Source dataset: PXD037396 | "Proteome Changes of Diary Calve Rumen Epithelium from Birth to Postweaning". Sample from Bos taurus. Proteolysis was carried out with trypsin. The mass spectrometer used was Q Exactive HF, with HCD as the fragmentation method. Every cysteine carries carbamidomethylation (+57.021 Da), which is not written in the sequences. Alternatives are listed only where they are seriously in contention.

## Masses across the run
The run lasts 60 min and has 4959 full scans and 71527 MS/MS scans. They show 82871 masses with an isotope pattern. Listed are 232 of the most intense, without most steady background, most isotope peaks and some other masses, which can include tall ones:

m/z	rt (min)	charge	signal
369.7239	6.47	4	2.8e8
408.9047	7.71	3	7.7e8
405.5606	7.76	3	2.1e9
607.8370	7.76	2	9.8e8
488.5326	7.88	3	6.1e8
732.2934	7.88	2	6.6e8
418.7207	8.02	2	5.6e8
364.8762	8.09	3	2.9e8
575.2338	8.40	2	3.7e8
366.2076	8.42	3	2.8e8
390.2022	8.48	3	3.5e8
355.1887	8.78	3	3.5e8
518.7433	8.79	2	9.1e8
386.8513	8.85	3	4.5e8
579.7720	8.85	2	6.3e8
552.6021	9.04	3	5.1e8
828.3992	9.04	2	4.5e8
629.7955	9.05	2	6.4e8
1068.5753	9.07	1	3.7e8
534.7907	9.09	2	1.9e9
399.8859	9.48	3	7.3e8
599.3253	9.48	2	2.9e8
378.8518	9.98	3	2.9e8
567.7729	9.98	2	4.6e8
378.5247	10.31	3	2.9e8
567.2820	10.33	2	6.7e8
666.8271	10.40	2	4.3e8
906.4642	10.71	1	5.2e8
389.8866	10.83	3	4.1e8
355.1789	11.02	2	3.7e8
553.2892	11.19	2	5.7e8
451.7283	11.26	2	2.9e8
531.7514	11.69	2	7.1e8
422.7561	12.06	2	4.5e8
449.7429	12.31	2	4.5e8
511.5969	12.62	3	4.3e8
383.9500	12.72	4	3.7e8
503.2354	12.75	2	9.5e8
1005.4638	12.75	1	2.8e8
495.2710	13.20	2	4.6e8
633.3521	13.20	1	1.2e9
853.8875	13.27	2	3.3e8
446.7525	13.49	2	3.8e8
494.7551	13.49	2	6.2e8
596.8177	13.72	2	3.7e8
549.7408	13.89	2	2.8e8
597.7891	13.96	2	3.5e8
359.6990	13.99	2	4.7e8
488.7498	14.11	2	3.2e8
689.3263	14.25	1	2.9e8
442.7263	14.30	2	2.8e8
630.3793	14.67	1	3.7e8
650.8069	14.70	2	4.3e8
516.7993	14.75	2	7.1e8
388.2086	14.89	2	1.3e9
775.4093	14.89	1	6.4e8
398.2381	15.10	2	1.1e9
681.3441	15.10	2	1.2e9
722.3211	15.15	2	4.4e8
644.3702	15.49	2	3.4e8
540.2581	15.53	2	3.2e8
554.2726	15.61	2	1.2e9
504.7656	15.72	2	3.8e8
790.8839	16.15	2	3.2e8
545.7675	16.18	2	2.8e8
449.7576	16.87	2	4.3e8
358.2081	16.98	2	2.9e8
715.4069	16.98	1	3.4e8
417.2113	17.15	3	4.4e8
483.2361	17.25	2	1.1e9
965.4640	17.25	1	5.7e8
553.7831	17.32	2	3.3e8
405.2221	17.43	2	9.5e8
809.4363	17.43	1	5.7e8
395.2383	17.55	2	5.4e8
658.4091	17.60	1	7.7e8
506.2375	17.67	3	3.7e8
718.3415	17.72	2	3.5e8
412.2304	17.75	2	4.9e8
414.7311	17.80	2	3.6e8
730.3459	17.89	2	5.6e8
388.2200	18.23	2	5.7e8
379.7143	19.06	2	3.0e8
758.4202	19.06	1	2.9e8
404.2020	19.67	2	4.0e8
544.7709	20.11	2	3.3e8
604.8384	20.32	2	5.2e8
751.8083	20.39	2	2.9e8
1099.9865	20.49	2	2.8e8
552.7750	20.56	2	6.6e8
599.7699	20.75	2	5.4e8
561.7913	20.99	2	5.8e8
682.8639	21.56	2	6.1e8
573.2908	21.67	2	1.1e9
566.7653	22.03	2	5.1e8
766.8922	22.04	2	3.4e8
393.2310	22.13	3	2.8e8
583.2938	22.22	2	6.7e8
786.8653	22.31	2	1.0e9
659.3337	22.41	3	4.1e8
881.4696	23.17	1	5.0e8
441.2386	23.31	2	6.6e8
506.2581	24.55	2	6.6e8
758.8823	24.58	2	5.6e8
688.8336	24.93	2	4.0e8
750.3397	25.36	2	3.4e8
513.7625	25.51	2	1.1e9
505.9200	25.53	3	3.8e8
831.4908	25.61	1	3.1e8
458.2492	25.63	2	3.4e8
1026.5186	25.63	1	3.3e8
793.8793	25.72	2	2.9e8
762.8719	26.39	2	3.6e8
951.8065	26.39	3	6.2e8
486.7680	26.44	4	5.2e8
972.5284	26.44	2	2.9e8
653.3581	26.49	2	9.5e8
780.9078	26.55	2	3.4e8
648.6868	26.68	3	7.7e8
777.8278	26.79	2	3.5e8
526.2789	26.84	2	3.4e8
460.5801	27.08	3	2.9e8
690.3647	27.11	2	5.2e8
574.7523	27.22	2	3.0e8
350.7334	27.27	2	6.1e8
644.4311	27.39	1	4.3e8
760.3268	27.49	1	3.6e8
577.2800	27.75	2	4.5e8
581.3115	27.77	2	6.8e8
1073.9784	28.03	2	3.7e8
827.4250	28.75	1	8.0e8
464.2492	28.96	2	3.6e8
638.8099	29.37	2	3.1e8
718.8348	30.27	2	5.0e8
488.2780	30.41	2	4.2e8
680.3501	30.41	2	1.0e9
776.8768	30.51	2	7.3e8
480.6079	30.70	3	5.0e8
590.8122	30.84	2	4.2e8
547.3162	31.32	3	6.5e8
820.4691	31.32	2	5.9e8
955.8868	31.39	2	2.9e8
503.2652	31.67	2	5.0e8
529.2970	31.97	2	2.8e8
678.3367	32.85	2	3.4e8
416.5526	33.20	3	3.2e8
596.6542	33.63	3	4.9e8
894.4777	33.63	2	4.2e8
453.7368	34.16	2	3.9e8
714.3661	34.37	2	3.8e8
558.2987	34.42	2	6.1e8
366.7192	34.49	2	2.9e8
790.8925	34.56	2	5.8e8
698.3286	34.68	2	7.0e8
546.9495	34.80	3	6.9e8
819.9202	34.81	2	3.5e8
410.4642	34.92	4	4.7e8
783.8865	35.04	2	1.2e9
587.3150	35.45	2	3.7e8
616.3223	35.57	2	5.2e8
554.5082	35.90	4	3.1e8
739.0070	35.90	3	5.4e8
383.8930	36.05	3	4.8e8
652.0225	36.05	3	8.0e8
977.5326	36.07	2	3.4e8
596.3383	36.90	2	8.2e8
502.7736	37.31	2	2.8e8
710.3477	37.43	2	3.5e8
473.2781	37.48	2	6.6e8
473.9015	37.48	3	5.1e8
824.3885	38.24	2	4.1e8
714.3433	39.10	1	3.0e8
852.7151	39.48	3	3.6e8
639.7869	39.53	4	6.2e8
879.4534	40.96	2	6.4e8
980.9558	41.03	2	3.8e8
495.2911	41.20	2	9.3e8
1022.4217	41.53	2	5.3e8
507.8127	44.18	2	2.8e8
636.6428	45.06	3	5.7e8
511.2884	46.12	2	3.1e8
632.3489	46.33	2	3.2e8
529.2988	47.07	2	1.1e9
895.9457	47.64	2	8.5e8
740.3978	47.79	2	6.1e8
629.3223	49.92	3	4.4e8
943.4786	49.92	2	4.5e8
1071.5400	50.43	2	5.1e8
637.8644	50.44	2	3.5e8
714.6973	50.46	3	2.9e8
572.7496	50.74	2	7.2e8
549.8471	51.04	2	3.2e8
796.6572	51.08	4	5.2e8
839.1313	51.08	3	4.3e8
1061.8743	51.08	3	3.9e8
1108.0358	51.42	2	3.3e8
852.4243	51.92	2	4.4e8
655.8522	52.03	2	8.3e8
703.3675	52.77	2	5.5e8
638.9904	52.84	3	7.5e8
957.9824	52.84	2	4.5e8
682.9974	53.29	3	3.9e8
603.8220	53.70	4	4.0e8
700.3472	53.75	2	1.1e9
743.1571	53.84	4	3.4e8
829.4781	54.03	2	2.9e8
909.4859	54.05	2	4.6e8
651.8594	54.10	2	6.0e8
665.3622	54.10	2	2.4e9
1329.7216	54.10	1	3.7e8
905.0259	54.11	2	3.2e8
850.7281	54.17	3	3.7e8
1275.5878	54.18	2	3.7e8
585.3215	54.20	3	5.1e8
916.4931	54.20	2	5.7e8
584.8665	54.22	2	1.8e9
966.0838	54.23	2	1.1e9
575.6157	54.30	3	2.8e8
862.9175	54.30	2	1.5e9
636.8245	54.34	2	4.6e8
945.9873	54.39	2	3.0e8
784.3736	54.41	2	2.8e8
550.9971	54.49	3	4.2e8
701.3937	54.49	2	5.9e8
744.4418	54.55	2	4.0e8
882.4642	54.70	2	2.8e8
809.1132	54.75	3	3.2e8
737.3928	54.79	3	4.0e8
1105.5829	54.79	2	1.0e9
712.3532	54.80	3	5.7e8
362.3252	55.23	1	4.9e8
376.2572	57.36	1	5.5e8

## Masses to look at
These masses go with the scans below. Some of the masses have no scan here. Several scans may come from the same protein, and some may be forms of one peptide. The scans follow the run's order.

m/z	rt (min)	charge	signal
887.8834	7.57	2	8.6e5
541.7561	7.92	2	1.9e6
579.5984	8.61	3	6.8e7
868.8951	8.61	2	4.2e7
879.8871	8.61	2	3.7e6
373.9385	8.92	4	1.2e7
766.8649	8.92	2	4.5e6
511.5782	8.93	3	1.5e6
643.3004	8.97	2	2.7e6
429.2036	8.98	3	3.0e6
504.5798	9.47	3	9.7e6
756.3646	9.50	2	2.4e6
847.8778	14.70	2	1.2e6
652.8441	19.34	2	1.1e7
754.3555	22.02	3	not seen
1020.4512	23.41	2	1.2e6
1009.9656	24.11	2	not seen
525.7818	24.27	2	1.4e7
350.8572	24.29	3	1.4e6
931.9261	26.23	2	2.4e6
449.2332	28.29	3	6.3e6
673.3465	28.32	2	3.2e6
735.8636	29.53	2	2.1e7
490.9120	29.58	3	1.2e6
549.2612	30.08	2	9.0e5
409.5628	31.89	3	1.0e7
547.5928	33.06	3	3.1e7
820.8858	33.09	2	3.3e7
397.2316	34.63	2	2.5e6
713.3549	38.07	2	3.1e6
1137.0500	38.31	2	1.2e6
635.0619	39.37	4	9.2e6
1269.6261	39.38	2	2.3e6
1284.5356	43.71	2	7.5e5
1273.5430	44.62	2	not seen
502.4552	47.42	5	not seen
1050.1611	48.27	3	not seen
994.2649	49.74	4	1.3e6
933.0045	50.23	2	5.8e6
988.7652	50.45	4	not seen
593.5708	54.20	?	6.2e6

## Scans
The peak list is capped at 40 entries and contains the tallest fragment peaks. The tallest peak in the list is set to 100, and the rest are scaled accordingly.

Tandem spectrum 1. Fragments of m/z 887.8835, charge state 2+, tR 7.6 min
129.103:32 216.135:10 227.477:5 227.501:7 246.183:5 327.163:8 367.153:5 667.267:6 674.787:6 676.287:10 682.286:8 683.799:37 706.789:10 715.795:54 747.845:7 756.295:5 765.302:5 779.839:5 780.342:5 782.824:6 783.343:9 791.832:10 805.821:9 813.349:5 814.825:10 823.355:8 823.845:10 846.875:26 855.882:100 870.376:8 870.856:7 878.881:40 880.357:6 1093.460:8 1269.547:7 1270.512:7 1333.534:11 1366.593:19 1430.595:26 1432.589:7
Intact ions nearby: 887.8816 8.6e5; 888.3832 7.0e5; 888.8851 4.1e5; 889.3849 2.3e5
Proposed sequence: ESKPPDSSKDECM[Oxidation]VK, carrying a sodium ion in place of a proton (+21.982 Da) at an undetermined site
P(correct): 0.90
From: Serotransferrin (TF, Q29443)
Explained peaks: y2 = 246.183 | y5 = 682.286 | y11 = 1333.534 | y11++ = 667.267 | y12 = 1430.595 | y12++ = 715.795 | y13++ = 779.839 | y14++ = 823.355 | b6 = 676.287 | b10 = 1093.460 | b13++ = 765.302 | b14++ = 814.825 | y1-H2O = 129.103 | y12-CH4SO++ = 683.799 | y12-H2O++ = 706.789 | y13-CH4SO++ = 747.845 | b3-H2O = 327.163 | b13-H2O++ = 756.295 | b14-H2O++ = 805.821 | parent-CH4SO++ = 855.882 | parent-H2O++ = 878.881 | int. SK = 216.135 | y13++ iso1 = 780.342

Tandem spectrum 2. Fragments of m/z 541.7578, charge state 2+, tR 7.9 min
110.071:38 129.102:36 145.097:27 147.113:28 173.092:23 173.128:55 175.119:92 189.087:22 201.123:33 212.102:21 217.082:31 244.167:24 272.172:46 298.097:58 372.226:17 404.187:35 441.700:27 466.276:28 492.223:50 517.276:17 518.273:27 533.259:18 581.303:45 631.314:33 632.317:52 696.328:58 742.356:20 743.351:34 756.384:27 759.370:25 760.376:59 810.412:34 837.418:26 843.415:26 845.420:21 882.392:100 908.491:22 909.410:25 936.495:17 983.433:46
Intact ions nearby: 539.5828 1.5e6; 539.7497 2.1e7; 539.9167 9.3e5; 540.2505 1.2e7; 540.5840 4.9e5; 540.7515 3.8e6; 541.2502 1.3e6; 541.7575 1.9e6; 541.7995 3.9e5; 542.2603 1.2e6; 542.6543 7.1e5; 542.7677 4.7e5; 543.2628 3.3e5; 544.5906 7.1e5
Proposed sequence: VTGEN[Deamidated]DKYR
P(correct): 0.99
From: Fibrinogen gamma-B chain (FGG, P12799)
Explained peaks: y1 = 175.119 | y3 = 466.276 | y4 = 581.303 | y5 = 696.328 | y7 = 882.392 | y7++ = 441.700 | y8 = 983.433 | y8++ = 492.223 | b2 = 201.123 | y6-H2O++ = 404.187 | a2 = 173.128

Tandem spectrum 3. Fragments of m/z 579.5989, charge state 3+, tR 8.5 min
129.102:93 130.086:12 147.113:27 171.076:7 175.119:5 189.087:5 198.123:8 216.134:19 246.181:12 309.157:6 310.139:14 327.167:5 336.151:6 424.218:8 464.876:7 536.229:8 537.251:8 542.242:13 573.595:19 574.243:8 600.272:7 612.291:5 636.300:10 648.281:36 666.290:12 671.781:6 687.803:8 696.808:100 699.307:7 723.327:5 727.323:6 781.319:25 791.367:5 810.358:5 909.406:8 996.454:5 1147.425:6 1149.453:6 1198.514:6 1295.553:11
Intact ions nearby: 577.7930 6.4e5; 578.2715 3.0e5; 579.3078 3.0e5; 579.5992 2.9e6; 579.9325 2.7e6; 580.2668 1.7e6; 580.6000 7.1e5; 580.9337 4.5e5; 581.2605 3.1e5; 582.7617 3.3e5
Against scan 1, this peptide measures about 37.98 Da lighter. Recurring here: scan 1's y2. Shifted by that mass, divided by the ion's charge: that scan's y11 to 1295.553, y11++ to 648.281, y12++ to 696.808.
Proposed sequence: ESKPPDSSKDECMVK
P(correct): 0.99
From: Serotransferrin (TF, Q29443)
Explained peaks: y1 = 147.113 | y2 = 246.181 | y4 = 537.251 | y5 = 666.290 | y6 = 781.319 | y7 = 909.406 | y8 = 996.454 | y9++ = 542.242 | y10 = 1198.514 | y11 = 1295.553 | y11++ = 648.281 | y12++ = 696.808 | y12+++ = 464.876 | y1-H2O = 129.102 | y1-NH3 = 130.086 | y12-H2O++ = 687.803 | b3-H2O = 327.167 | b4-H2O = 424.218 | b6-H2O = 636.300 | b7-H2O = 723.327 | b8-H2O = 810.358 | b12-H2O++ = 671.781 | a2 = 189.087 | parent-H2O+++ = 573.595 | int. SK-H2O = 198.123 | int. SK = 216.134 | int. PPD = 310.139

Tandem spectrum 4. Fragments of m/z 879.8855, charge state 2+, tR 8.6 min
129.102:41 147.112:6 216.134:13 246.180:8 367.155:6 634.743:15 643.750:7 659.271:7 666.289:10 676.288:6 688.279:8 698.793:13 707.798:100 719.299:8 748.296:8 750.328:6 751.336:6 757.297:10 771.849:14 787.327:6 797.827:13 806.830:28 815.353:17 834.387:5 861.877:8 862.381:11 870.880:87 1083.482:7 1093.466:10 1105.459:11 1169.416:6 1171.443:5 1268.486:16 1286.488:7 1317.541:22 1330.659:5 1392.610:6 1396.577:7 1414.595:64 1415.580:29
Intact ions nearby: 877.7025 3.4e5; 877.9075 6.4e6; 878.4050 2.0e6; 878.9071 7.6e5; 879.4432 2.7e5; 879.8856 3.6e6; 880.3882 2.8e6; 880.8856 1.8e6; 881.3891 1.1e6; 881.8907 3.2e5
Against scan 1, the neutral mass is about 16.00 Da lighter. Shared peaks include that scan's b6, b10 and y2. Moved by the same mass, divided by the ion's charge: scan 1's b13++ to 757.297, b14++ to 806.830, y5 to 666.289, y11 to 1317.541, y11++ to 659.271.
Proposed sequence: ESKPPDSSKDECMVK with a sodium ion in place of a proton (+21.982 Da); the site is not settled
P(correct): 0.90
From: Serotransferrin (TF, Q29443)
Explained peaks: y1 = 147.112 | y2 = 246.180 | y5 = 666.289 | y9 = 1083.482 | y11 = 1317.541 | y11++ = 659.271 | y12 = 1414.595 | y12++ = 707.798 | y13++ = 771.849 | y14++ = 815.353 | b6 = 676.288 | b10 = 1093.466 | b13++ = 757.297 | b14++ = 806.830 | y1-H2O = 129.102 | y12-H2O = 1396.577 | y12-H2O++ = 698.793 | b13-H2O++ = 748.296 | b14-H2O++ = 797.827 | parent-H2O++ = 870.880 | int. SK = 216.134

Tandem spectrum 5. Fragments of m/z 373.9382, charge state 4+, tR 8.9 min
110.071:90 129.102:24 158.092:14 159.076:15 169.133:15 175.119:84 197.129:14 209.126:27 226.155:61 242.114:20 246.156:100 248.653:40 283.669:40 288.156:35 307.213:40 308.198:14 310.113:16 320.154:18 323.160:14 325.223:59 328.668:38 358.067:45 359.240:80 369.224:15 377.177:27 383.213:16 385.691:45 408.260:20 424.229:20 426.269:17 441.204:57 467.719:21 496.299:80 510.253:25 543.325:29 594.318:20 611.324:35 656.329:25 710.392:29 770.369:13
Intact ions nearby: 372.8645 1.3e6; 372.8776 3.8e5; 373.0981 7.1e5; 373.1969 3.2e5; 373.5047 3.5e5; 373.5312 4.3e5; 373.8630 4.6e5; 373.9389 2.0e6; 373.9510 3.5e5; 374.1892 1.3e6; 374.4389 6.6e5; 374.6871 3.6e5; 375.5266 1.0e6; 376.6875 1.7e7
Proposed sequence: KPVTDAE[Dehydrated]NCHLAR
P(correct): 0.40
Alternatives: KPVTD[Dehydrated]AENCHLAR (confidence 0.25); KPVT[Dehydrated]DAENCHLAR (confidence 0.20)
From: Serotransferrin (TF, Q29443)
Explained peaks, taking the likeliest candidate: y1 = 175.119 | y2 = 246.156 | y3 = 359.240 | y4 = 496.299 | y4++ = 248.653 | y5 = 656.329 | y5++ = 328.668 | y6 = 770.369 | y6++ = 385.691 | y7++ = 441.204 | b2 = 226.155 | b3 = 325.223 | b4 = 426.269 | y1-NH3 = 158.092 | y5-NH3++ = 320.154 | y6-NH3++ = 377.177 | y8-H2O++ = 467.719 | b2-NH3 = 209.126 | b3-H2O = 307.213 | b3-NH3 = 308.198 | b4-H2O = 408.260 | b6-H2O = 594.318 | int. PV-CO = 169.133 | int. PV = 197.129 | immonium H = 110.071

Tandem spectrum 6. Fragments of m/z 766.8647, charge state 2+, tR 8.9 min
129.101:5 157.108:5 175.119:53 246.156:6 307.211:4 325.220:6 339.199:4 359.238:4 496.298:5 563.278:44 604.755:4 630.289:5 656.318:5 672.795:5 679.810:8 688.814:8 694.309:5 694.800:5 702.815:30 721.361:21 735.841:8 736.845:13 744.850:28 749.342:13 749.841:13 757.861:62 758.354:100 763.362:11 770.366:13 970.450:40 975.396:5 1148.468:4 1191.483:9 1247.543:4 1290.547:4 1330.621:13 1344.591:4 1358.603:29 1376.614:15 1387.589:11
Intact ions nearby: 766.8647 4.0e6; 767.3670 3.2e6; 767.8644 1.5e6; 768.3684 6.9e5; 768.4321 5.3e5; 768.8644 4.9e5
Proposed sequence: KPVTDAENCHLAR plus a sodium ion in place of a proton (+21.982 Da), site not determined
P(correct): 0.90
From: Serotransferrin (TF, Q29443)
Explained peaks: y1 = 175.119 | y2 = 246.156 | y3 = 359.238 | y4 = 496.298 | y5 = 656.318 | y6 = 770.366 | y8 = 970.450 | y10++ = 604.755 | y12++ = 702.815 | b3 = 325.220 | b5 = 563.278 | b7 = 763.362 | b12 = 1358.603 | b12++ = 679.810 | y1-H2O = 157.108 | y10-NH3 = 1191.483 | y11-NH3 = 1290.547 | y12-NH3 = 1387.589 | y12-NH3++ = 694.309 | b3-H2O = 307.211 | a12 = 1330.621 | parent-H2O++ = 757.861 | parent-NH3++ = 758.354

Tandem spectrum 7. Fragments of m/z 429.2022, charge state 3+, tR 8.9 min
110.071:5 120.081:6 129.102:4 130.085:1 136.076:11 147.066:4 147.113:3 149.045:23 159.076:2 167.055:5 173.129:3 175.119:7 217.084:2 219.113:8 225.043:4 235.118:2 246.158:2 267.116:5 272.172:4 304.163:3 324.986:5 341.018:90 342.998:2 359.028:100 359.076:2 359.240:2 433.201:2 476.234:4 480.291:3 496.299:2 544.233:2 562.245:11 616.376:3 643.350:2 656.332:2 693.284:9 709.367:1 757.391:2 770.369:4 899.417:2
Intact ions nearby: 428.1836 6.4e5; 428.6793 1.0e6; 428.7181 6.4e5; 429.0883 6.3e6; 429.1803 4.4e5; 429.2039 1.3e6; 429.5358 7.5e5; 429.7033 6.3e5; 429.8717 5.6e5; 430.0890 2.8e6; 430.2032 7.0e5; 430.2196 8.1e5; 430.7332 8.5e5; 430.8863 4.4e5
Against scan 6, this peptide measures about 247.13 Da lighter. Recurring here: scan 6's y1, y2, y3, y4, y5 and y6.
Proposed sequence: VTDAENCHLAR
P(correct): 0.90
From: Serotransferrin (TF, Q29443)
Explained peaks: y1 = 175.119 | y2 = 246.158 | y3 = 359.240 | y4 = 496.299 | y5 = 656.332 | y6 = 770.369 | y7 = 899.417 | a2 = 173.129 | immonium H = 110.071

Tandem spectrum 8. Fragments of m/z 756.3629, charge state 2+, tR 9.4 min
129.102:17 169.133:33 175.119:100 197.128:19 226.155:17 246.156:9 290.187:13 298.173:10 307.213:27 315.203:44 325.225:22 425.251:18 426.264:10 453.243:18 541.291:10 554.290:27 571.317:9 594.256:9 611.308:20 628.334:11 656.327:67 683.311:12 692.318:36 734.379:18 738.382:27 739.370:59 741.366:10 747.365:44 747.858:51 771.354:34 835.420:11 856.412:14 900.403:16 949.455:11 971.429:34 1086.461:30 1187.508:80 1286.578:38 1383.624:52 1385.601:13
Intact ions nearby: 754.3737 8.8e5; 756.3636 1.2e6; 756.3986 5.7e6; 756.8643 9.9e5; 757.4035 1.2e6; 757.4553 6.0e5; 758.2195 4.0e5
Against scan 6, this peptide measures about 21.00 Da lighter. Shared peaks include that scan's b3, y1, y2 and y5. Shifted by that mass, divided by the ion's charge: scan 6's y10++ to 594.256, y12++ to 692.318.
Proposed sequence: KPVTDAEN[Deamidated]CHLAR
P(correct): 0.99
From: Serotransferrin (TF, Q29443)
Explained peaks: y1 = 175.119 | y2 = 246.156 | y5 = 656.327 | y6 = 771.354 | y7 = 900.403 | y8 = 971.429 | y9 = 1086.461 | y10 = 1187.508 | y10++ = 594.256 | y11 = 1286.578 | y12 = 1383.624 | y12++ = 692.318 | b2 = 226.155 | b3 = 325.225 | b4 = 426.264 | b5 = 541.291 | b7 = 741.366 | b8 = 856.412 | y12-H2O++ = 683.311 | b3-H2O = 307.213 | parent-H2O++ = 747.365 | parent-NH3++ = 747.858 | int. PV-CO = 169.133 | int. PV = 197.128 | int. PVT = 298.173

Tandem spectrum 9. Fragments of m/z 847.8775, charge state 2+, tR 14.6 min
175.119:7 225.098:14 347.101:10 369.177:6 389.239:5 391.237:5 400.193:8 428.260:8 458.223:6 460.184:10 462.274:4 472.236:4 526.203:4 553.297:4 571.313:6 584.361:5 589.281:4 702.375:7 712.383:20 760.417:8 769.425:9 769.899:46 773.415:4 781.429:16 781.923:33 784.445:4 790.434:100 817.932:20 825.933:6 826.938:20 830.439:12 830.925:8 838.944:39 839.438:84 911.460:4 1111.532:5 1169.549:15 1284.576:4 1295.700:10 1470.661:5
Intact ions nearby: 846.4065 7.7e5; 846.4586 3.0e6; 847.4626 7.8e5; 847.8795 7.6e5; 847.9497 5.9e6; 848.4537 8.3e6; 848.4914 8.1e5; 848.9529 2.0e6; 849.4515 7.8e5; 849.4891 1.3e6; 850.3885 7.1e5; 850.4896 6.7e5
Proposed sequence: SHWDPETGQSPSNPR
P(correct): 0.90
From: NAD(P)H oxidase (H2O2-forming) (DUOX2, E1BMS3)
Explained peaks: y1 = 175.119 | y9++ = 472.236 | y11 = 1169.549 | y12 = 1284.576 | y13 = 1470.661 | b2 = 225.098 | b4 = 526.203

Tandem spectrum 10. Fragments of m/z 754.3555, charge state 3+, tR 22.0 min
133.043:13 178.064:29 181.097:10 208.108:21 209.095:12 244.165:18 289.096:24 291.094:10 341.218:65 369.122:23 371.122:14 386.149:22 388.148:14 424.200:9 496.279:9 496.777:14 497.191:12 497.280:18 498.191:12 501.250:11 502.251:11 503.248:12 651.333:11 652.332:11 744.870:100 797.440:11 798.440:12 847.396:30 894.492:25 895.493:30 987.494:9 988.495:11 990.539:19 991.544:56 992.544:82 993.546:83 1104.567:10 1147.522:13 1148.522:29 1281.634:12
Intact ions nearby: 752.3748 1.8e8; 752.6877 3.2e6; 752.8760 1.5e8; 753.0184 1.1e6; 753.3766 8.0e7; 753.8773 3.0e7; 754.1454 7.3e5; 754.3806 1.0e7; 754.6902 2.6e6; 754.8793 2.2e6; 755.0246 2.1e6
Proposed sequence: DKVVQLEANCQEPCQDTVK
P(correct): 0.60
From: Fibrinogen gamma-B chain (FGG, P12799), if the peptide is right
Explained peaks: y7 = 847.396 | y7++ = 424.200 | immonium C(cam) = 133.043

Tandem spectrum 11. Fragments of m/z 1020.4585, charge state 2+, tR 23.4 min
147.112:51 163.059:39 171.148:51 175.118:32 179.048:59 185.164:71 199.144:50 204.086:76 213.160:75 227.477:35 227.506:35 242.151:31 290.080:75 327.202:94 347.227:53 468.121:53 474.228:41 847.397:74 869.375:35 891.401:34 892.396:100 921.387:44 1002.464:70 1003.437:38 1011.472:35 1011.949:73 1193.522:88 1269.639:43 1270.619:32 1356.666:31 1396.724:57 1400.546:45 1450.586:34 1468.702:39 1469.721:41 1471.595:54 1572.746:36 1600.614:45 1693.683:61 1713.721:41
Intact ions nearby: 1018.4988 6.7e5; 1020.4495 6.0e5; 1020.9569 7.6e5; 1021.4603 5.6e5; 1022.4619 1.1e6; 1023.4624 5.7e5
Proposed sequence: VVQLEANCQEPCQDTVK + a sodium ion in place of a proton (+21.982 Da) (site open)
P(correct): 0.90
From: Fibrinogen gamma-B chain (FGG, P12799)
Explained peaks: y1 = 147.112 | y3 = 347.227 | y7 = 847.397 | y11 = 1400.546 | y12 = 1471.595 | y13 = 1600.614 | y14 = 1713.721 | y15++ = 921.387 | b2 = 199.144 | b3 = 327.202 | b10 = 1193.522 | b12 = 1450.586 | b14 = 1693.683 | a2 = 171.148 | parent-H2O++ = 1011.472 | parent-NH3++ = 1011.949 | int. QL = 242.151

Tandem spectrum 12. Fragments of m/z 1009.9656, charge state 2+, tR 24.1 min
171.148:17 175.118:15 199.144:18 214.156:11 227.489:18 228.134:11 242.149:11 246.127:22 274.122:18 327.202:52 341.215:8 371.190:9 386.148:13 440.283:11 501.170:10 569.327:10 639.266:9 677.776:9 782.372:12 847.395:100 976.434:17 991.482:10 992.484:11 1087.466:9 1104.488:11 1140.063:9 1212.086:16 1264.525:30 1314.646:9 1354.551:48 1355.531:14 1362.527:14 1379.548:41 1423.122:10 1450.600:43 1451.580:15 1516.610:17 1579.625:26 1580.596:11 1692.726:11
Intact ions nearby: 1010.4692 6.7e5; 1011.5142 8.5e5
Compared with scan 11, this peptide measures about 20.99 Da lighter. The peaks in common include that scan's b2, b3 and y7. Shifted by that mass: that scan's y11 to 1379.548, y12 to 1450.600, y13 to 1579.625, y14 to 1692.726.
Proposed sequence: VVQLEAN[Deamidated]CQEPCQDTVK
P(correct): 0.99
From: Fibrinogen gamma-B chain (FGG, P12799)
Explained peaks: y7 = 847.395 | y8 = 976.434 | y9 = 1104.488 | y10 = 1264.525 | y11 = 1379.548 | y12 = 1450.600 | y13 = 1579.625 | y14 = 1692.726 | b2 = 199.144 | b3 = 327.202 | b4 = 440.283 | b5 = 569.327 | y9-NH3 = 1087.466 | y11-NH3 = 1362.527 | a2 = 171.148 | int. QL-CO = 214.156 | int. VQ = 228.134 | int. QL = 242.149 | int. VQL = 341.215 | int. QLE = 371.190 | int. PCQ = 386.148 | int. PCQD = 501.170

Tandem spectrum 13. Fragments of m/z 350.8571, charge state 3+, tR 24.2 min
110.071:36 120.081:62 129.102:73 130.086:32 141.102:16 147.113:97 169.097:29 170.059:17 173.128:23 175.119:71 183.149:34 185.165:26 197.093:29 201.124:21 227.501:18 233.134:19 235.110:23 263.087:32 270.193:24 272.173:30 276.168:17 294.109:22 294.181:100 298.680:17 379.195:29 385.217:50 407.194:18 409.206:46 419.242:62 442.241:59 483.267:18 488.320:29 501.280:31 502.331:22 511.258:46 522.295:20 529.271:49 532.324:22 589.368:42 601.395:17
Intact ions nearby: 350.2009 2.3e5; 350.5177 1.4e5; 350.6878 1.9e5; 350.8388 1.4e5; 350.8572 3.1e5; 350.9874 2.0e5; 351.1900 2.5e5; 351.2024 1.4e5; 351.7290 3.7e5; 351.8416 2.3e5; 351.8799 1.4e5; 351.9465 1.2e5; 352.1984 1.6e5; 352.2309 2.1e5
Proposed sequence: RLDGSLDFK
P(correct): 0.99
From: Fibrinogen gamma-B chain (FGG, P12799)
Explained peaks: y1 = 147.113 | y2 = 294.181 | y3 = 409.206 | y4 = 522.295 | b2 = 270.193 | b3 = 385.217 | b4 = 442.241 | b5 = 529.271 | b7++ = 379.195 | y1-H2O = 129.102 | y1-NH3 = 130.086 | y2-H2O = 276.168 | b5-H2O = 511.258 | a5 = 501.280 | int. SL-CO = 173.128 | int. SL = 201.124 | immonium F = 120.081

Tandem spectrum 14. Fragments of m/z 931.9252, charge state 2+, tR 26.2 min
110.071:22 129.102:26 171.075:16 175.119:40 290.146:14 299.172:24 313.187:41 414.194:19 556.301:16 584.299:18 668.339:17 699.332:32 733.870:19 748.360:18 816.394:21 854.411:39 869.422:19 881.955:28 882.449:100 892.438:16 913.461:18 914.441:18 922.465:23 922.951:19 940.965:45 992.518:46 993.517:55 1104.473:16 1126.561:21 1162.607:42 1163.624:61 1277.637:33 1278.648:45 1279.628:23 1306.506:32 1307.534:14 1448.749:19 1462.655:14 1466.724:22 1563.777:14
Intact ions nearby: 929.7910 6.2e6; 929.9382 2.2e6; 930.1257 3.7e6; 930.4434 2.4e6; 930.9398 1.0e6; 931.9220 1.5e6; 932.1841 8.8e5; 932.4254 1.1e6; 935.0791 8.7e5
Proposed sequence: LAQMISDHNDADFEEK
P(correct): 0.60
From: Ubiquitin associated protein 2 like (UBAP2L, A0AAA9TFY7), if the peptide is right
Explained peaks: y9 = 1104.473 | y11 = 1306.506 | b3 = 313.187 | y1-H2O = 129.102 | immonium H = 110.071

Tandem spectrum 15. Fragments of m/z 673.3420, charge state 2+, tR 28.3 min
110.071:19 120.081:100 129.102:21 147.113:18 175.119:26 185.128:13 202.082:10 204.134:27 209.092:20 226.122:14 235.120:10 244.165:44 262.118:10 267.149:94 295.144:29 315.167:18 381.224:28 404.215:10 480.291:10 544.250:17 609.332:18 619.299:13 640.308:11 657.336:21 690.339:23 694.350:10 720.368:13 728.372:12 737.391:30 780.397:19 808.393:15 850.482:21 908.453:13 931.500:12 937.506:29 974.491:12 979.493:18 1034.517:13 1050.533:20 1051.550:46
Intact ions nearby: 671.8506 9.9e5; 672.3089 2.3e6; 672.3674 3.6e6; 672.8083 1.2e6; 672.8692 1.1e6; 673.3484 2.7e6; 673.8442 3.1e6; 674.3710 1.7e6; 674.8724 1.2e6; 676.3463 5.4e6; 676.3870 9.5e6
Proposed sequence: FFNSLQEVHPK
P(correct): 0.90
From: NAD(P)H oxidase (H2O2-forming) (DUOX2, E1BMS3)
Explained peaks: y1 = 147.113 | y2 = 244.165 | y3 = 381.224 | y4 = 480.291 | y5 = 609.332 | y6 = 737.391 | y7 = 850.482 | y8 = 937.506 | y9 = 1051.550 | b2 = 295.144 | y1-H2O = 129.102 | y6-NH3 = 720.368 | y9-NH3 = 1034.517 | a2 = 267.149 | int. NS = 202.082 | int. HP = 235.120 | int. FN = 262.118 | int. NSL = 315.167 | immonium H = 110.071 | immonium F = 120.081

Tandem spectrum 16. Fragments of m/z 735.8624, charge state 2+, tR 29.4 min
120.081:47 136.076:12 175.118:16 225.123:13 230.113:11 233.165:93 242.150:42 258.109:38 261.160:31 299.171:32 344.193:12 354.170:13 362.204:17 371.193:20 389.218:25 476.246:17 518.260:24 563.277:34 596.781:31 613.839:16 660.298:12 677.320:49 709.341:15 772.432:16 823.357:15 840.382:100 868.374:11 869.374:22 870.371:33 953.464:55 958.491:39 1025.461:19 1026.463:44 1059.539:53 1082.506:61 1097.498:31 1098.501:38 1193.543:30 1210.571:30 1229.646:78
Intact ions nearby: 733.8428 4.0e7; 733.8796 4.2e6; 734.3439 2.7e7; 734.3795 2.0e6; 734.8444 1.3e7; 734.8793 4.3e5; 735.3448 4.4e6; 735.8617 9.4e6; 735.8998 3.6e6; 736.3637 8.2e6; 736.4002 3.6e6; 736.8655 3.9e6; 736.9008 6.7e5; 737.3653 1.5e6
Proposed sequence: FLQEIYNSNSQK
P(correct): 0.99
From: a variant or close relative of Fibrinogen gamma-B chain (FGG, P12799)
Explained peaks: y3 = 362.204 | y4 = 476.246 | y5 = 563.277 | y6 = 677.320 | y7 = 840.382 | y8 = 953.464 | y9 = 1082.506 | y10 = 1210.571 | b2 = 261.160 | b3 = 389.218 | b4 = 518.260 | y3-H2O = 344.193 | y6-NH3 = 660.298 | y7-NH3 = 823.357 | y10-NH3 = 1193.543 | y10-H2O++ = 596.781 | a2 = 233.165 | int. QE-CO = 230.113 | int. LQ = 242.150 | int. QE = 258.109 | int. LQE = 371.193 | immonium F = 120.081 | immonium Y = 136.076

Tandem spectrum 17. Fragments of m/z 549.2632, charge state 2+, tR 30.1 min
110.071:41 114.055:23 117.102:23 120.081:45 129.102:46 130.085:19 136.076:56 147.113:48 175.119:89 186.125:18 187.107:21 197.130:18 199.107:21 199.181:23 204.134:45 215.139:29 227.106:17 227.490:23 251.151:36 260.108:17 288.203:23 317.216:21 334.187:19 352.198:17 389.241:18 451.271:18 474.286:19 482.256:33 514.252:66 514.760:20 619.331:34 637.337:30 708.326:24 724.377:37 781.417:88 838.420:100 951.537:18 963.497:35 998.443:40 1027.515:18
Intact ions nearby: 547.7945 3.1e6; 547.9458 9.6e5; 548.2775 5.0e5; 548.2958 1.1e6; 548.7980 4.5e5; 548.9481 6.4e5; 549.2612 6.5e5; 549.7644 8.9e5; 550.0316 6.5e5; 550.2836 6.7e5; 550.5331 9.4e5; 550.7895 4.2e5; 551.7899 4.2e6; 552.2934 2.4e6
Proposed sequence: VCNSYWIR
P(correct): 0.99
From: NAD(P)H oxidase (H2O2-forming) (DUOX2, E1BMS3)
Explained peaks: y1 = 175.119 | y2 = 288.203 | y3 = 474.286 | y4 = 637.337 | y5 = 724.377 | y6 = 838.420 | y7 = 998.443 | b2 = 260.108 | y4-H2O = 619.331 | immonium Y = 136.076

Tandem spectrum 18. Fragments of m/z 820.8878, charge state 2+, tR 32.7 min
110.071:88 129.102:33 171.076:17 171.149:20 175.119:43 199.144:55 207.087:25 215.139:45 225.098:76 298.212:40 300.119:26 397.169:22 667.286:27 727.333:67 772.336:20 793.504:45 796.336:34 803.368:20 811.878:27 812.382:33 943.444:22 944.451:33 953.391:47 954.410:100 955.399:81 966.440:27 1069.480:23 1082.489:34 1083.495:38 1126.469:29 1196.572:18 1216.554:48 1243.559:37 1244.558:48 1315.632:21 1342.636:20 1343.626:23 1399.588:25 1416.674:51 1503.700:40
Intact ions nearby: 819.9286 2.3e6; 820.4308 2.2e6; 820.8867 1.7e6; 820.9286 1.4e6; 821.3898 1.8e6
Proposed sequence: HSTVFDNLPNPEDR
P(correct): 0.99
From: Serotransferrin (TF, Q29443)
Explained peaks: y1 = 175.119 | y6 = 727.333 | y9 = 1069.480 | y10 = 1216.554 | y11 = 1315.632 | y12 = 1416.674 | y13 = 1503.700 | b2 = 225.098 | b2-H2O = 207.087 | parent-H2O++ = 811.878 | parent-NH3++ = 812.382 | immonium H = 110.071

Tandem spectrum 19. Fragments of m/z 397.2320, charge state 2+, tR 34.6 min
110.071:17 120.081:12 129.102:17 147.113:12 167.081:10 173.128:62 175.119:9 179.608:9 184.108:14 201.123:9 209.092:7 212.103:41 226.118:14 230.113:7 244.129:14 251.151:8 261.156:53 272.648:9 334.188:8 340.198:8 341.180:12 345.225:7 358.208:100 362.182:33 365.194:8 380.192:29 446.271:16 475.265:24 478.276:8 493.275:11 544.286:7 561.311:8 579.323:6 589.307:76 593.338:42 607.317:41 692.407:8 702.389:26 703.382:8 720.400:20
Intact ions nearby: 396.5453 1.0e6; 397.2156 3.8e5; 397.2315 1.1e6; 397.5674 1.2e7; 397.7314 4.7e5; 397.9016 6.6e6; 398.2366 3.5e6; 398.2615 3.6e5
Proposed sequence: SLFTGLR
P(correct): 0.95
From: NAD(P)H oxidase (H2O2-forming) (DUOX2, E1BMS3)
Explained peaks: y1 = 175.119 | y3 = 345.225 | y4 = 446.271 | y5 = 593.338 | b2 = 201.123 | a2 = 173.128 | immonium F = 120.081

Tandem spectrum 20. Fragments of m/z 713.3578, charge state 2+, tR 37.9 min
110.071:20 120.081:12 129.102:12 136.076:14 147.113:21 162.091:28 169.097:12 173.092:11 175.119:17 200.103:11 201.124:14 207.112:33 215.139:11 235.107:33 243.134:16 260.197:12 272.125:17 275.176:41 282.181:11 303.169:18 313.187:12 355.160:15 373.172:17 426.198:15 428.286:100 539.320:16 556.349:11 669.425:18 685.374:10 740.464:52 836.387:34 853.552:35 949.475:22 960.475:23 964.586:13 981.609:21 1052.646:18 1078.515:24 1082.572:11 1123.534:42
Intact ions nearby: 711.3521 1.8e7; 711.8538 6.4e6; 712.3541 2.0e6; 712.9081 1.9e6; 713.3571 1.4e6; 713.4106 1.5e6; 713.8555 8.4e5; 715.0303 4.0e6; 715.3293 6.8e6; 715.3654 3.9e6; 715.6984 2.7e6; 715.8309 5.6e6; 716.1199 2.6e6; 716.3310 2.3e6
Proposed sequence: SFIEISNNCLTK
P(correct): 0.90
From: NAD(P)H oxidase (H2O2-forming) (DUOX2, E1BMS3)
Explained peaks: y1 = 147.113 | y7 = 836.387 | y8 = 949.475 | y9 = 1078.515 | b2 = 235.107 | y1-H2O = 129.102 | a2 = 207.112 | immonium F = 120.081

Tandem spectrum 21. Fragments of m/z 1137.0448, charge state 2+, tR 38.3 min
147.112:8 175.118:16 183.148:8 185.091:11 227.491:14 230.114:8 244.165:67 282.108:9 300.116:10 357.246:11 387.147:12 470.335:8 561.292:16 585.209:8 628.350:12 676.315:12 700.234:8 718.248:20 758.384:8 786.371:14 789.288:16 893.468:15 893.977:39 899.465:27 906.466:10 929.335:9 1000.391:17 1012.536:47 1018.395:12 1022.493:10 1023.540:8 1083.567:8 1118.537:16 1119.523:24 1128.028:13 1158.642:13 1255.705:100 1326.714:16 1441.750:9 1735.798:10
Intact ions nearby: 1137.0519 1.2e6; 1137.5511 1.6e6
Proposed sequence: QTPSDSSEDAPPTTQNFIIPK
P(correct): 0.90
From: Serine/threonine-protein phosphatase 2A activator (PTPA, Q2KJ44)
Explained peaks: y1 = 147.112 | y2 = 244.165 | y3 = 357.246 | y4 = 470.335 | y10 = 1158.642 | y11 = 1255.705 | y11++ = 628.350 | y13 = 1441.750 | y19++ = 1022.493 | b2 = 230.114 | b10 = 1018.395 | b9-H2O = 929.335 | b10-H2O = 1000.391 | parent-H2O++ = 1128.028 | int. PS = 185.091 | int. PSD-H2O = 282.108 | int. PSD = 300.116 | int. PSDS = 387.147

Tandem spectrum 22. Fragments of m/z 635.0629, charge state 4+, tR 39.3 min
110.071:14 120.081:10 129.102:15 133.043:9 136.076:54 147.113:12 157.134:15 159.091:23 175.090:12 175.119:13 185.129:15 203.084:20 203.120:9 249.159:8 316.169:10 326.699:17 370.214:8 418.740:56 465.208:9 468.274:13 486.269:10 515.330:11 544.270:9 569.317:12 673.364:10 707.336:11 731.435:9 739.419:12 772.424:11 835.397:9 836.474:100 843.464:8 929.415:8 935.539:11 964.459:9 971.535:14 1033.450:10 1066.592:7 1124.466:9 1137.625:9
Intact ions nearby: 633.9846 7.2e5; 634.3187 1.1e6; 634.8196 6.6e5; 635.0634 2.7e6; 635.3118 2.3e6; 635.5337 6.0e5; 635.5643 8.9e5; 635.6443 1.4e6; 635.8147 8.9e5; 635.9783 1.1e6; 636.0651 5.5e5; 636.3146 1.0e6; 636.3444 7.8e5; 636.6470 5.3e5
Proposed sequence: KSVDNYQECYLAMVPSHAVVAR
P(correct): 0.99
From: a variant or close relative of Serotransferrin (TF, Q29443)
Explained peaks: y1 = 175.119 | y5 = 515.330 | y6++ = 326.699 | y7 = 739.419 | y7++ = 370.214 | y8 = 836.474 | y8++ = 418.740 | y9 = 935.539 | y9++ = 468.274 | y10 = 1066.592 | y11 = 1137.625 | y11++ = 569.317 | b5 = 544.270 | b6 = 707.336 | b7 = 835.397 | b9 = 1124.466 | int. LA-CO = 157.134 | int. AM-CO = 175.090 | int. LA = 185.129 | int. AM = 203.084 | int. LAM = 316.169 | immonium H = 110.071 | immonium C(cam) = 133.043 | immonium Y = 136.076

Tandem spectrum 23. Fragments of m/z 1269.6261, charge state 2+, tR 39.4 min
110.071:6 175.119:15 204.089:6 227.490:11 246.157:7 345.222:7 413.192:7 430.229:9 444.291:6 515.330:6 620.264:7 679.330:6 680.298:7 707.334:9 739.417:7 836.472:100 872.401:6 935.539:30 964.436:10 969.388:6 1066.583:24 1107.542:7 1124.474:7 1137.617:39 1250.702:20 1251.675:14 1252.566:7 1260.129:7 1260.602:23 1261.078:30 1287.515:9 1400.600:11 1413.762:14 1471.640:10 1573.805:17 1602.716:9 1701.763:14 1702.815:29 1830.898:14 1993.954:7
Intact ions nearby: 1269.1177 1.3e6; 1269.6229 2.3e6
Proposed sequence: KSVDNYQECYLAMVPSHAVVAR isolated at M+1
P(correct): 0.99
From: a variant or close relative of Serotransferrin (TF, Q29443)
Explained peaks: y1 = 175.119 | y2 = 246.157 | y3 = 345.222 | y4 = 444.291 | y5 = 515.330 | y7 = 739.417 | y8 = 836.472 | y9 = 935.539 | y10 = 1066.583 | y11 = 1137.617 | y12 = 1250.702 | y13 = 1413.762 | y14 = 1573.805 | y15 = 1702.815 | y16 = 1830.898 | y17 = 1993.954 | b4 = 430.229 | b6 = 707.334 | b8 = 964.436 | b9 = 1124.474 | b10 = 1287.515 | b11 = 1400.600 | b12 = 1471.640 | b14 = 1701.763 | parent-NH3++ = 1260.602 | immonium H = 110.071

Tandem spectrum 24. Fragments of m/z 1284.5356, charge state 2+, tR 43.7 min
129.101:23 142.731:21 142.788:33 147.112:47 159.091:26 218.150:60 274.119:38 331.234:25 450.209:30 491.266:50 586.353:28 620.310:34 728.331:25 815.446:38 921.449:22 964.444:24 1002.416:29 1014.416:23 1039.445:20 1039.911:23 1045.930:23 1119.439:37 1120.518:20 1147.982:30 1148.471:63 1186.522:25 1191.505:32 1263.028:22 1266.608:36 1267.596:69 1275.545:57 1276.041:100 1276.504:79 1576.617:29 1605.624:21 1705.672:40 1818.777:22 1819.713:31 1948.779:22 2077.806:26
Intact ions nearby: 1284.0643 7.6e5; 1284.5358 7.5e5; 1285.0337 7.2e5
Proposed sequence: WSGFSGGAIECETAENTEECIAK with a sodium ion in place of a proton (+21.982 Da) (unlocalised)
P(correct): 0.90
From: Serotransferrin (TF, Q29443)
Explained peaks: y1 = 147.112 | y2 = 218.150 | y3 = 331.234 | y4 = 491.266 | y5 = 620.310 | y8 = 964.444 | y10 = 1186.522 | y13 = 1576.617 | y14 = 1705.672 | y15 = 1818.777 | y18++ = 1002.416 | y19++ = 1045.930 | y21++ = 1147.982 | y22++ = 1191.505 | b2 = 274.119 | b17 = 1819.713 | b18 = 1948.779 | b19 = 2077.806 | y1-H2O = 129.101 | parent-H2O++ = 1275.545 | parent-NH3++ = 1276.041 | immonium W = 159.091

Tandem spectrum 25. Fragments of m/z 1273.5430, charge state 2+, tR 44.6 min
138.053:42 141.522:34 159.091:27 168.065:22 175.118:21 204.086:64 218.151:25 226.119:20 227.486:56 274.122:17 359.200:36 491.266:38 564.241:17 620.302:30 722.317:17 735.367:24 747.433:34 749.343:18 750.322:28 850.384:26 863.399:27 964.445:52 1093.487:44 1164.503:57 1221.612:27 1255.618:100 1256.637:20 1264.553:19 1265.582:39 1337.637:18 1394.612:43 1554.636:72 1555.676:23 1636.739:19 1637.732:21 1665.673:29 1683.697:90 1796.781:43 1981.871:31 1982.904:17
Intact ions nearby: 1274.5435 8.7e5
Compared with scan 24, the neutral mass is about 21.99 Da lighter. Shared peaks include that scan's b2, y2, y4, y5 and y8. Moved by the same mass: that scan's y13 to 1554.636, y14 to 1683.697, y15 to 1796.781.
Proposed sequence: WSGFSGGAIECETAENTEECIAK
P(correct): 0.99
From: Serotransferrin (TF, Q29443)
Explained peaks: y2 = 218.151 | y4 = 491.266 | y5 = 620.302 | y6 = 749.343 | y7 = 850.384 | y8 = 964.445 | y9 = 1093.487 | y10 = 1164.503 | y11 = 1265.582 | y12 = 1394.612 | y13 = 1554.636 | y14 = 1683.697 | y15 = 1796.781 | y18 = 1981.871 | b2 = 274.122 | b8 = 750.322 | b9 = 863.399 | y14-H2O = 1665.673 | parent-H2O++ = 1264.553 | immonium W = 159.091

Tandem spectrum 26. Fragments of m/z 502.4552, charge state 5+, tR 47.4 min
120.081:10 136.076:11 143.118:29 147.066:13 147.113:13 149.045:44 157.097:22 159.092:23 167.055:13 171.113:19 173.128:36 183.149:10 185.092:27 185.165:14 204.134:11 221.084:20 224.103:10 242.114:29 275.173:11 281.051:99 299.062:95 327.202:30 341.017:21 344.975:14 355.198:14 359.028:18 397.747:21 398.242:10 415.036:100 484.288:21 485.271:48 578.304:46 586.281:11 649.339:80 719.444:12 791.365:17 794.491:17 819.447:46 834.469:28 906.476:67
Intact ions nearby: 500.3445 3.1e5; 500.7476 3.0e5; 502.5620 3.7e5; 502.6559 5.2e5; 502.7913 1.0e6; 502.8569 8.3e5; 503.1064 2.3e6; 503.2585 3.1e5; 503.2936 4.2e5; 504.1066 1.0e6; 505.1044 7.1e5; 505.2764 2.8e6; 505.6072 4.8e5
Proposed sequence: no confident match

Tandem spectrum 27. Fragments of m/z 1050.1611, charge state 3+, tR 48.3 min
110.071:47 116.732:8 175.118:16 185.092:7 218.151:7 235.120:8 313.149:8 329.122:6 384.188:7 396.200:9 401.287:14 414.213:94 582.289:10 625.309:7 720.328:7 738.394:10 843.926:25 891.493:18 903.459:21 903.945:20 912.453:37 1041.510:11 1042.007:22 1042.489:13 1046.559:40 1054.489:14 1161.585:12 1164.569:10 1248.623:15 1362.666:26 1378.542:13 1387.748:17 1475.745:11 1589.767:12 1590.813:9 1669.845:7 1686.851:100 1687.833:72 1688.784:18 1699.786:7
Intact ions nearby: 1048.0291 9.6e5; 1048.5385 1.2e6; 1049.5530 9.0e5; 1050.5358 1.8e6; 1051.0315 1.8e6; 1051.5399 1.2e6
Proposed sequence: TPSSMENDSSNLDPSQAPSLAQPLVFSNSK
P(correct): 0.60
From: Ubiquitin associated protein 2 like (UBAP2L, A0AAA9TFY7), if the peptide is right
Explained peaks: y5 = 582.289 | y8 = 891.493 | y13 = 1387.748 | b13 = 1378.542

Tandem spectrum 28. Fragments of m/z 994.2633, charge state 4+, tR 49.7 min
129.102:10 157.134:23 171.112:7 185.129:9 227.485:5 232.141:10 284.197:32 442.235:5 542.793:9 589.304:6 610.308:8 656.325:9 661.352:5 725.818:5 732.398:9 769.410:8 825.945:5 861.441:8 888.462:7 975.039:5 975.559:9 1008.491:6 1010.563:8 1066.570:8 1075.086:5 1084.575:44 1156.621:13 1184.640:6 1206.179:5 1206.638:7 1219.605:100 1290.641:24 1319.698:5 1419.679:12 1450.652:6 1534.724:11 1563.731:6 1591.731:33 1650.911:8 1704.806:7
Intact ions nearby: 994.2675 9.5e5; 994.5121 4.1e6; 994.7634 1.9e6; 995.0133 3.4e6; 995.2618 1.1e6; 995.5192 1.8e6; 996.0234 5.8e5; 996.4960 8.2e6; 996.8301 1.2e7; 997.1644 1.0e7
Proposed sequence: AISNNEADAVTLDGGLVYEAGLKPNNLKPVVAEFHGTK with a sodium ion in place of a proton (+21.982 Da) (unlocalised)
P(correct): 0.40
From: Serotransferrin (TF, Q29443), if the peptide is right
Explained peaks: y4 = 442.235 | y5 = 589.304 | y8 = 888.462 | y10 = 1084.575 | y10++ = 542.793 | y15 = 1650.911 | y15++ = 825.945 | y18++ = 975.039 | y19++ = 1010.563 | y20++ = 1075.086 | y21++ = 1156.621 | y22++ = 1206.179 | y25++ = 1319.698 | b2 = 185.129 | b15 = 1450.652 | b16 = 1563.731 | y1-H2O = 129.102 | y10-H2O = 1066.570 | a2 = 157.134

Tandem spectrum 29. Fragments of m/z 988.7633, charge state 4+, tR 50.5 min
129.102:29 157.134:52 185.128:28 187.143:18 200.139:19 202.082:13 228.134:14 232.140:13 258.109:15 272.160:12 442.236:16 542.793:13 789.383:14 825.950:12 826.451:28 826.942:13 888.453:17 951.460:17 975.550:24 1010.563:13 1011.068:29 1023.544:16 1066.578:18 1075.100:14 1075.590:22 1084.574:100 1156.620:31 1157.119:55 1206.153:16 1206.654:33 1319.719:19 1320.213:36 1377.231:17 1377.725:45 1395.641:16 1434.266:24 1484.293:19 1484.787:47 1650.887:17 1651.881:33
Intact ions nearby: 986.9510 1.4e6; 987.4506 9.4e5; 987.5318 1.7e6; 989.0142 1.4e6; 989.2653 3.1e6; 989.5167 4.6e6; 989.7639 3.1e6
Proposed sequence: AISNNEADAVTLDGGLVYEAGLKPNNLKPVVAEFHGTK
P(correct): 0.90
From: Serotransferrin (TF, Q29443)
Explained peaks: y4 = 442.236 | y7 = 789.383 | y8 = 888.453 | y10 = 1084.574 | y10++ = 542.793 | y15 = 1650.887 | y15++ = 825.950 | y19++ = 1010.563 | y20++ = 1075.100 | y21++ = 1156.620 | y22++ = 1206.153 | y25++ = 1319.719 | y26++ = 1377.231 | y28++ = 1484.293 | b2 = 185.128 | b3 = 272.160 | y1-H2O = 129.102 | a2 = 157.134 | int. NL-CO = 200.139 | int. SN = 202.082 | int. NL = 228.134 | int. ADA = 258.109 | y19++ iso1 = 1011.068 | y21++ iso1 = 1157.119 | y22++ iso1 = 1206.654 | y25++ iso1 = 1320.213 | y26++ iso1 = 1377.725 | y28++ iso1 = 1484.787 | y15 iso1 = 1651.881

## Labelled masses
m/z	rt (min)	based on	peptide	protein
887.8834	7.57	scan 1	ESKPPDSSKDECM[Oxidation]VK plus a sodium ion in place of a proton (+21.982 Da), site not determined	TF
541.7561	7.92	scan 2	VTGEN[Deamidated]DKYR	FGG
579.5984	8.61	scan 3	ESKPPDSSKDECMVK	TF
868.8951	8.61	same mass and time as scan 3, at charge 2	ESKPPDSSKDECMVK	TF
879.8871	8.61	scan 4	ESKPPDSSKDECMVK + a sodium ion in place of a proton (+21.982 Da) (site open)	TF
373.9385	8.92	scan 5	KPVTDAE[Dehydrated]NCHLAR (site uncertain)	TF
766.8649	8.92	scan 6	KPVTDAENCHLAR with a sodium ion in place of a proton (+21.982 Da) (unlocalised)	TF
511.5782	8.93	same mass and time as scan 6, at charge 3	KPVTDAENCHLAR + a sodium ion in place of a proton (+21.982 Da) (site open)	TF
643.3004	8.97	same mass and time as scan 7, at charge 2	VTDAENCHLAR	TF
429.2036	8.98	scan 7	VTDAENCHLAR	TF
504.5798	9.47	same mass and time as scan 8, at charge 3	KPVTDAEN[Deamidated]CHLAR	TF
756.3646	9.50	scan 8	KPVTDAEN[Deamidated]CHLAR	TF
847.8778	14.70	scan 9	SHWDPETGQSPSNPR	DUOX2
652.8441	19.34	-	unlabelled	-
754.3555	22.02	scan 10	DKVVQLEANCQEPCQDTVK (uncertain)	FGG, if the peptide is right
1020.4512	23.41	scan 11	VVQLEANCQEPCQDTVK plus a sodium ion in place of a proton (+21.982 Da), site not determined	FGG
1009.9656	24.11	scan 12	VVQLEAN[Deamidated]CQEPCQDTVK	FGG
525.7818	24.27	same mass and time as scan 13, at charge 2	RLDGSLDFK	FGG
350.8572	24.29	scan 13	RLDGSLDFK	FGG
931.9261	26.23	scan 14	LAQMISDHNDADFEEK (uncertain)	UBAP2L, if the peptide is right
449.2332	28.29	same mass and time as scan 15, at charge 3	FFNSLQEVHPK	DUOX2
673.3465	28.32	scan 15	FFNSLQEVHPK	DUOX2
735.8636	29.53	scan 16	FLQEIYNSNSQK	a variant or close relative of FGG
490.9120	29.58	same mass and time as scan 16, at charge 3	FLQEIYNSNSQK	a variant or close relative of FGG
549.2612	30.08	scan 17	VCNSYWIR	DUOX2
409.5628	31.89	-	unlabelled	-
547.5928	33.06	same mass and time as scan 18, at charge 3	HSTVFDNLPNPEDR	TF
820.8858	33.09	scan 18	HSTVFDNLPNPEDR	TF
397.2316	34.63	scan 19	SLFTGLR	DUOX2
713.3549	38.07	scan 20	SFIEISNNCLTK	DUOX2
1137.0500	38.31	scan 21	QTPSDSSEDAPPTTQNFIIPK	PTPA
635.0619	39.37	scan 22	KSVDNYQECYLAMVPSHAVVAR	a variant or close relative of TF
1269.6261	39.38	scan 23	KSVDNYQECYLAMVPSHAVVAR isolated at M+1	a variant or close relative of TF
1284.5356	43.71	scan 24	WSGFSGGAIECETAENTEECIAK and a sodium ion in place of a proton (+21.982 Da), position not fixed by the fragments	TF
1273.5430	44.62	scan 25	WSGFSGGAIECETAENTEECIAK	TF
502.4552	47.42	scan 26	unlabelled	-
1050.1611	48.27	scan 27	TPSSMENDSSNLDPSQAPSLAQPLVFSNSK (uncertain)	UBAP2L, if the peptide is right
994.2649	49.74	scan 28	AISNNEADAVTLDGGLVYEAGLKPNNLKPVVAEFHGTK + a sodium ion in place of a proton (+21.982 Da) (site open) (only a guess)	TF, if the peptide is right
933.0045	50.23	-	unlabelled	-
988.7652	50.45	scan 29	AISNNEADAVTLDGGLVYEAGLKPNNLKPVVAEFHGTK	TF
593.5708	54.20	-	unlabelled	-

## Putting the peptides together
- Scans 1, 3, 4, 5, 6, 7, 8, 18, 22, 23, 24, 25 and 29: 7 peptides of Serotransferrin (TF, Q29443) or of its close relatives. Scan 28 may belong here too.
- Scans 2, 11, 12, 13 and 16: 4 peptides of Fibrinogen gamma-B chain (FGG, P12799) or of its close relatives. Scan 10 may belong here too.
- Scans 9, 15, 17, 19 and 20: 5 peptides of NAD(P)H oxidase (H2O2-forming) (DUOX2, E1BMS3). These scans cover residues 155-169, 369-376, 886-897, 1476-1482 and 1495-1505 of its 1545 residues.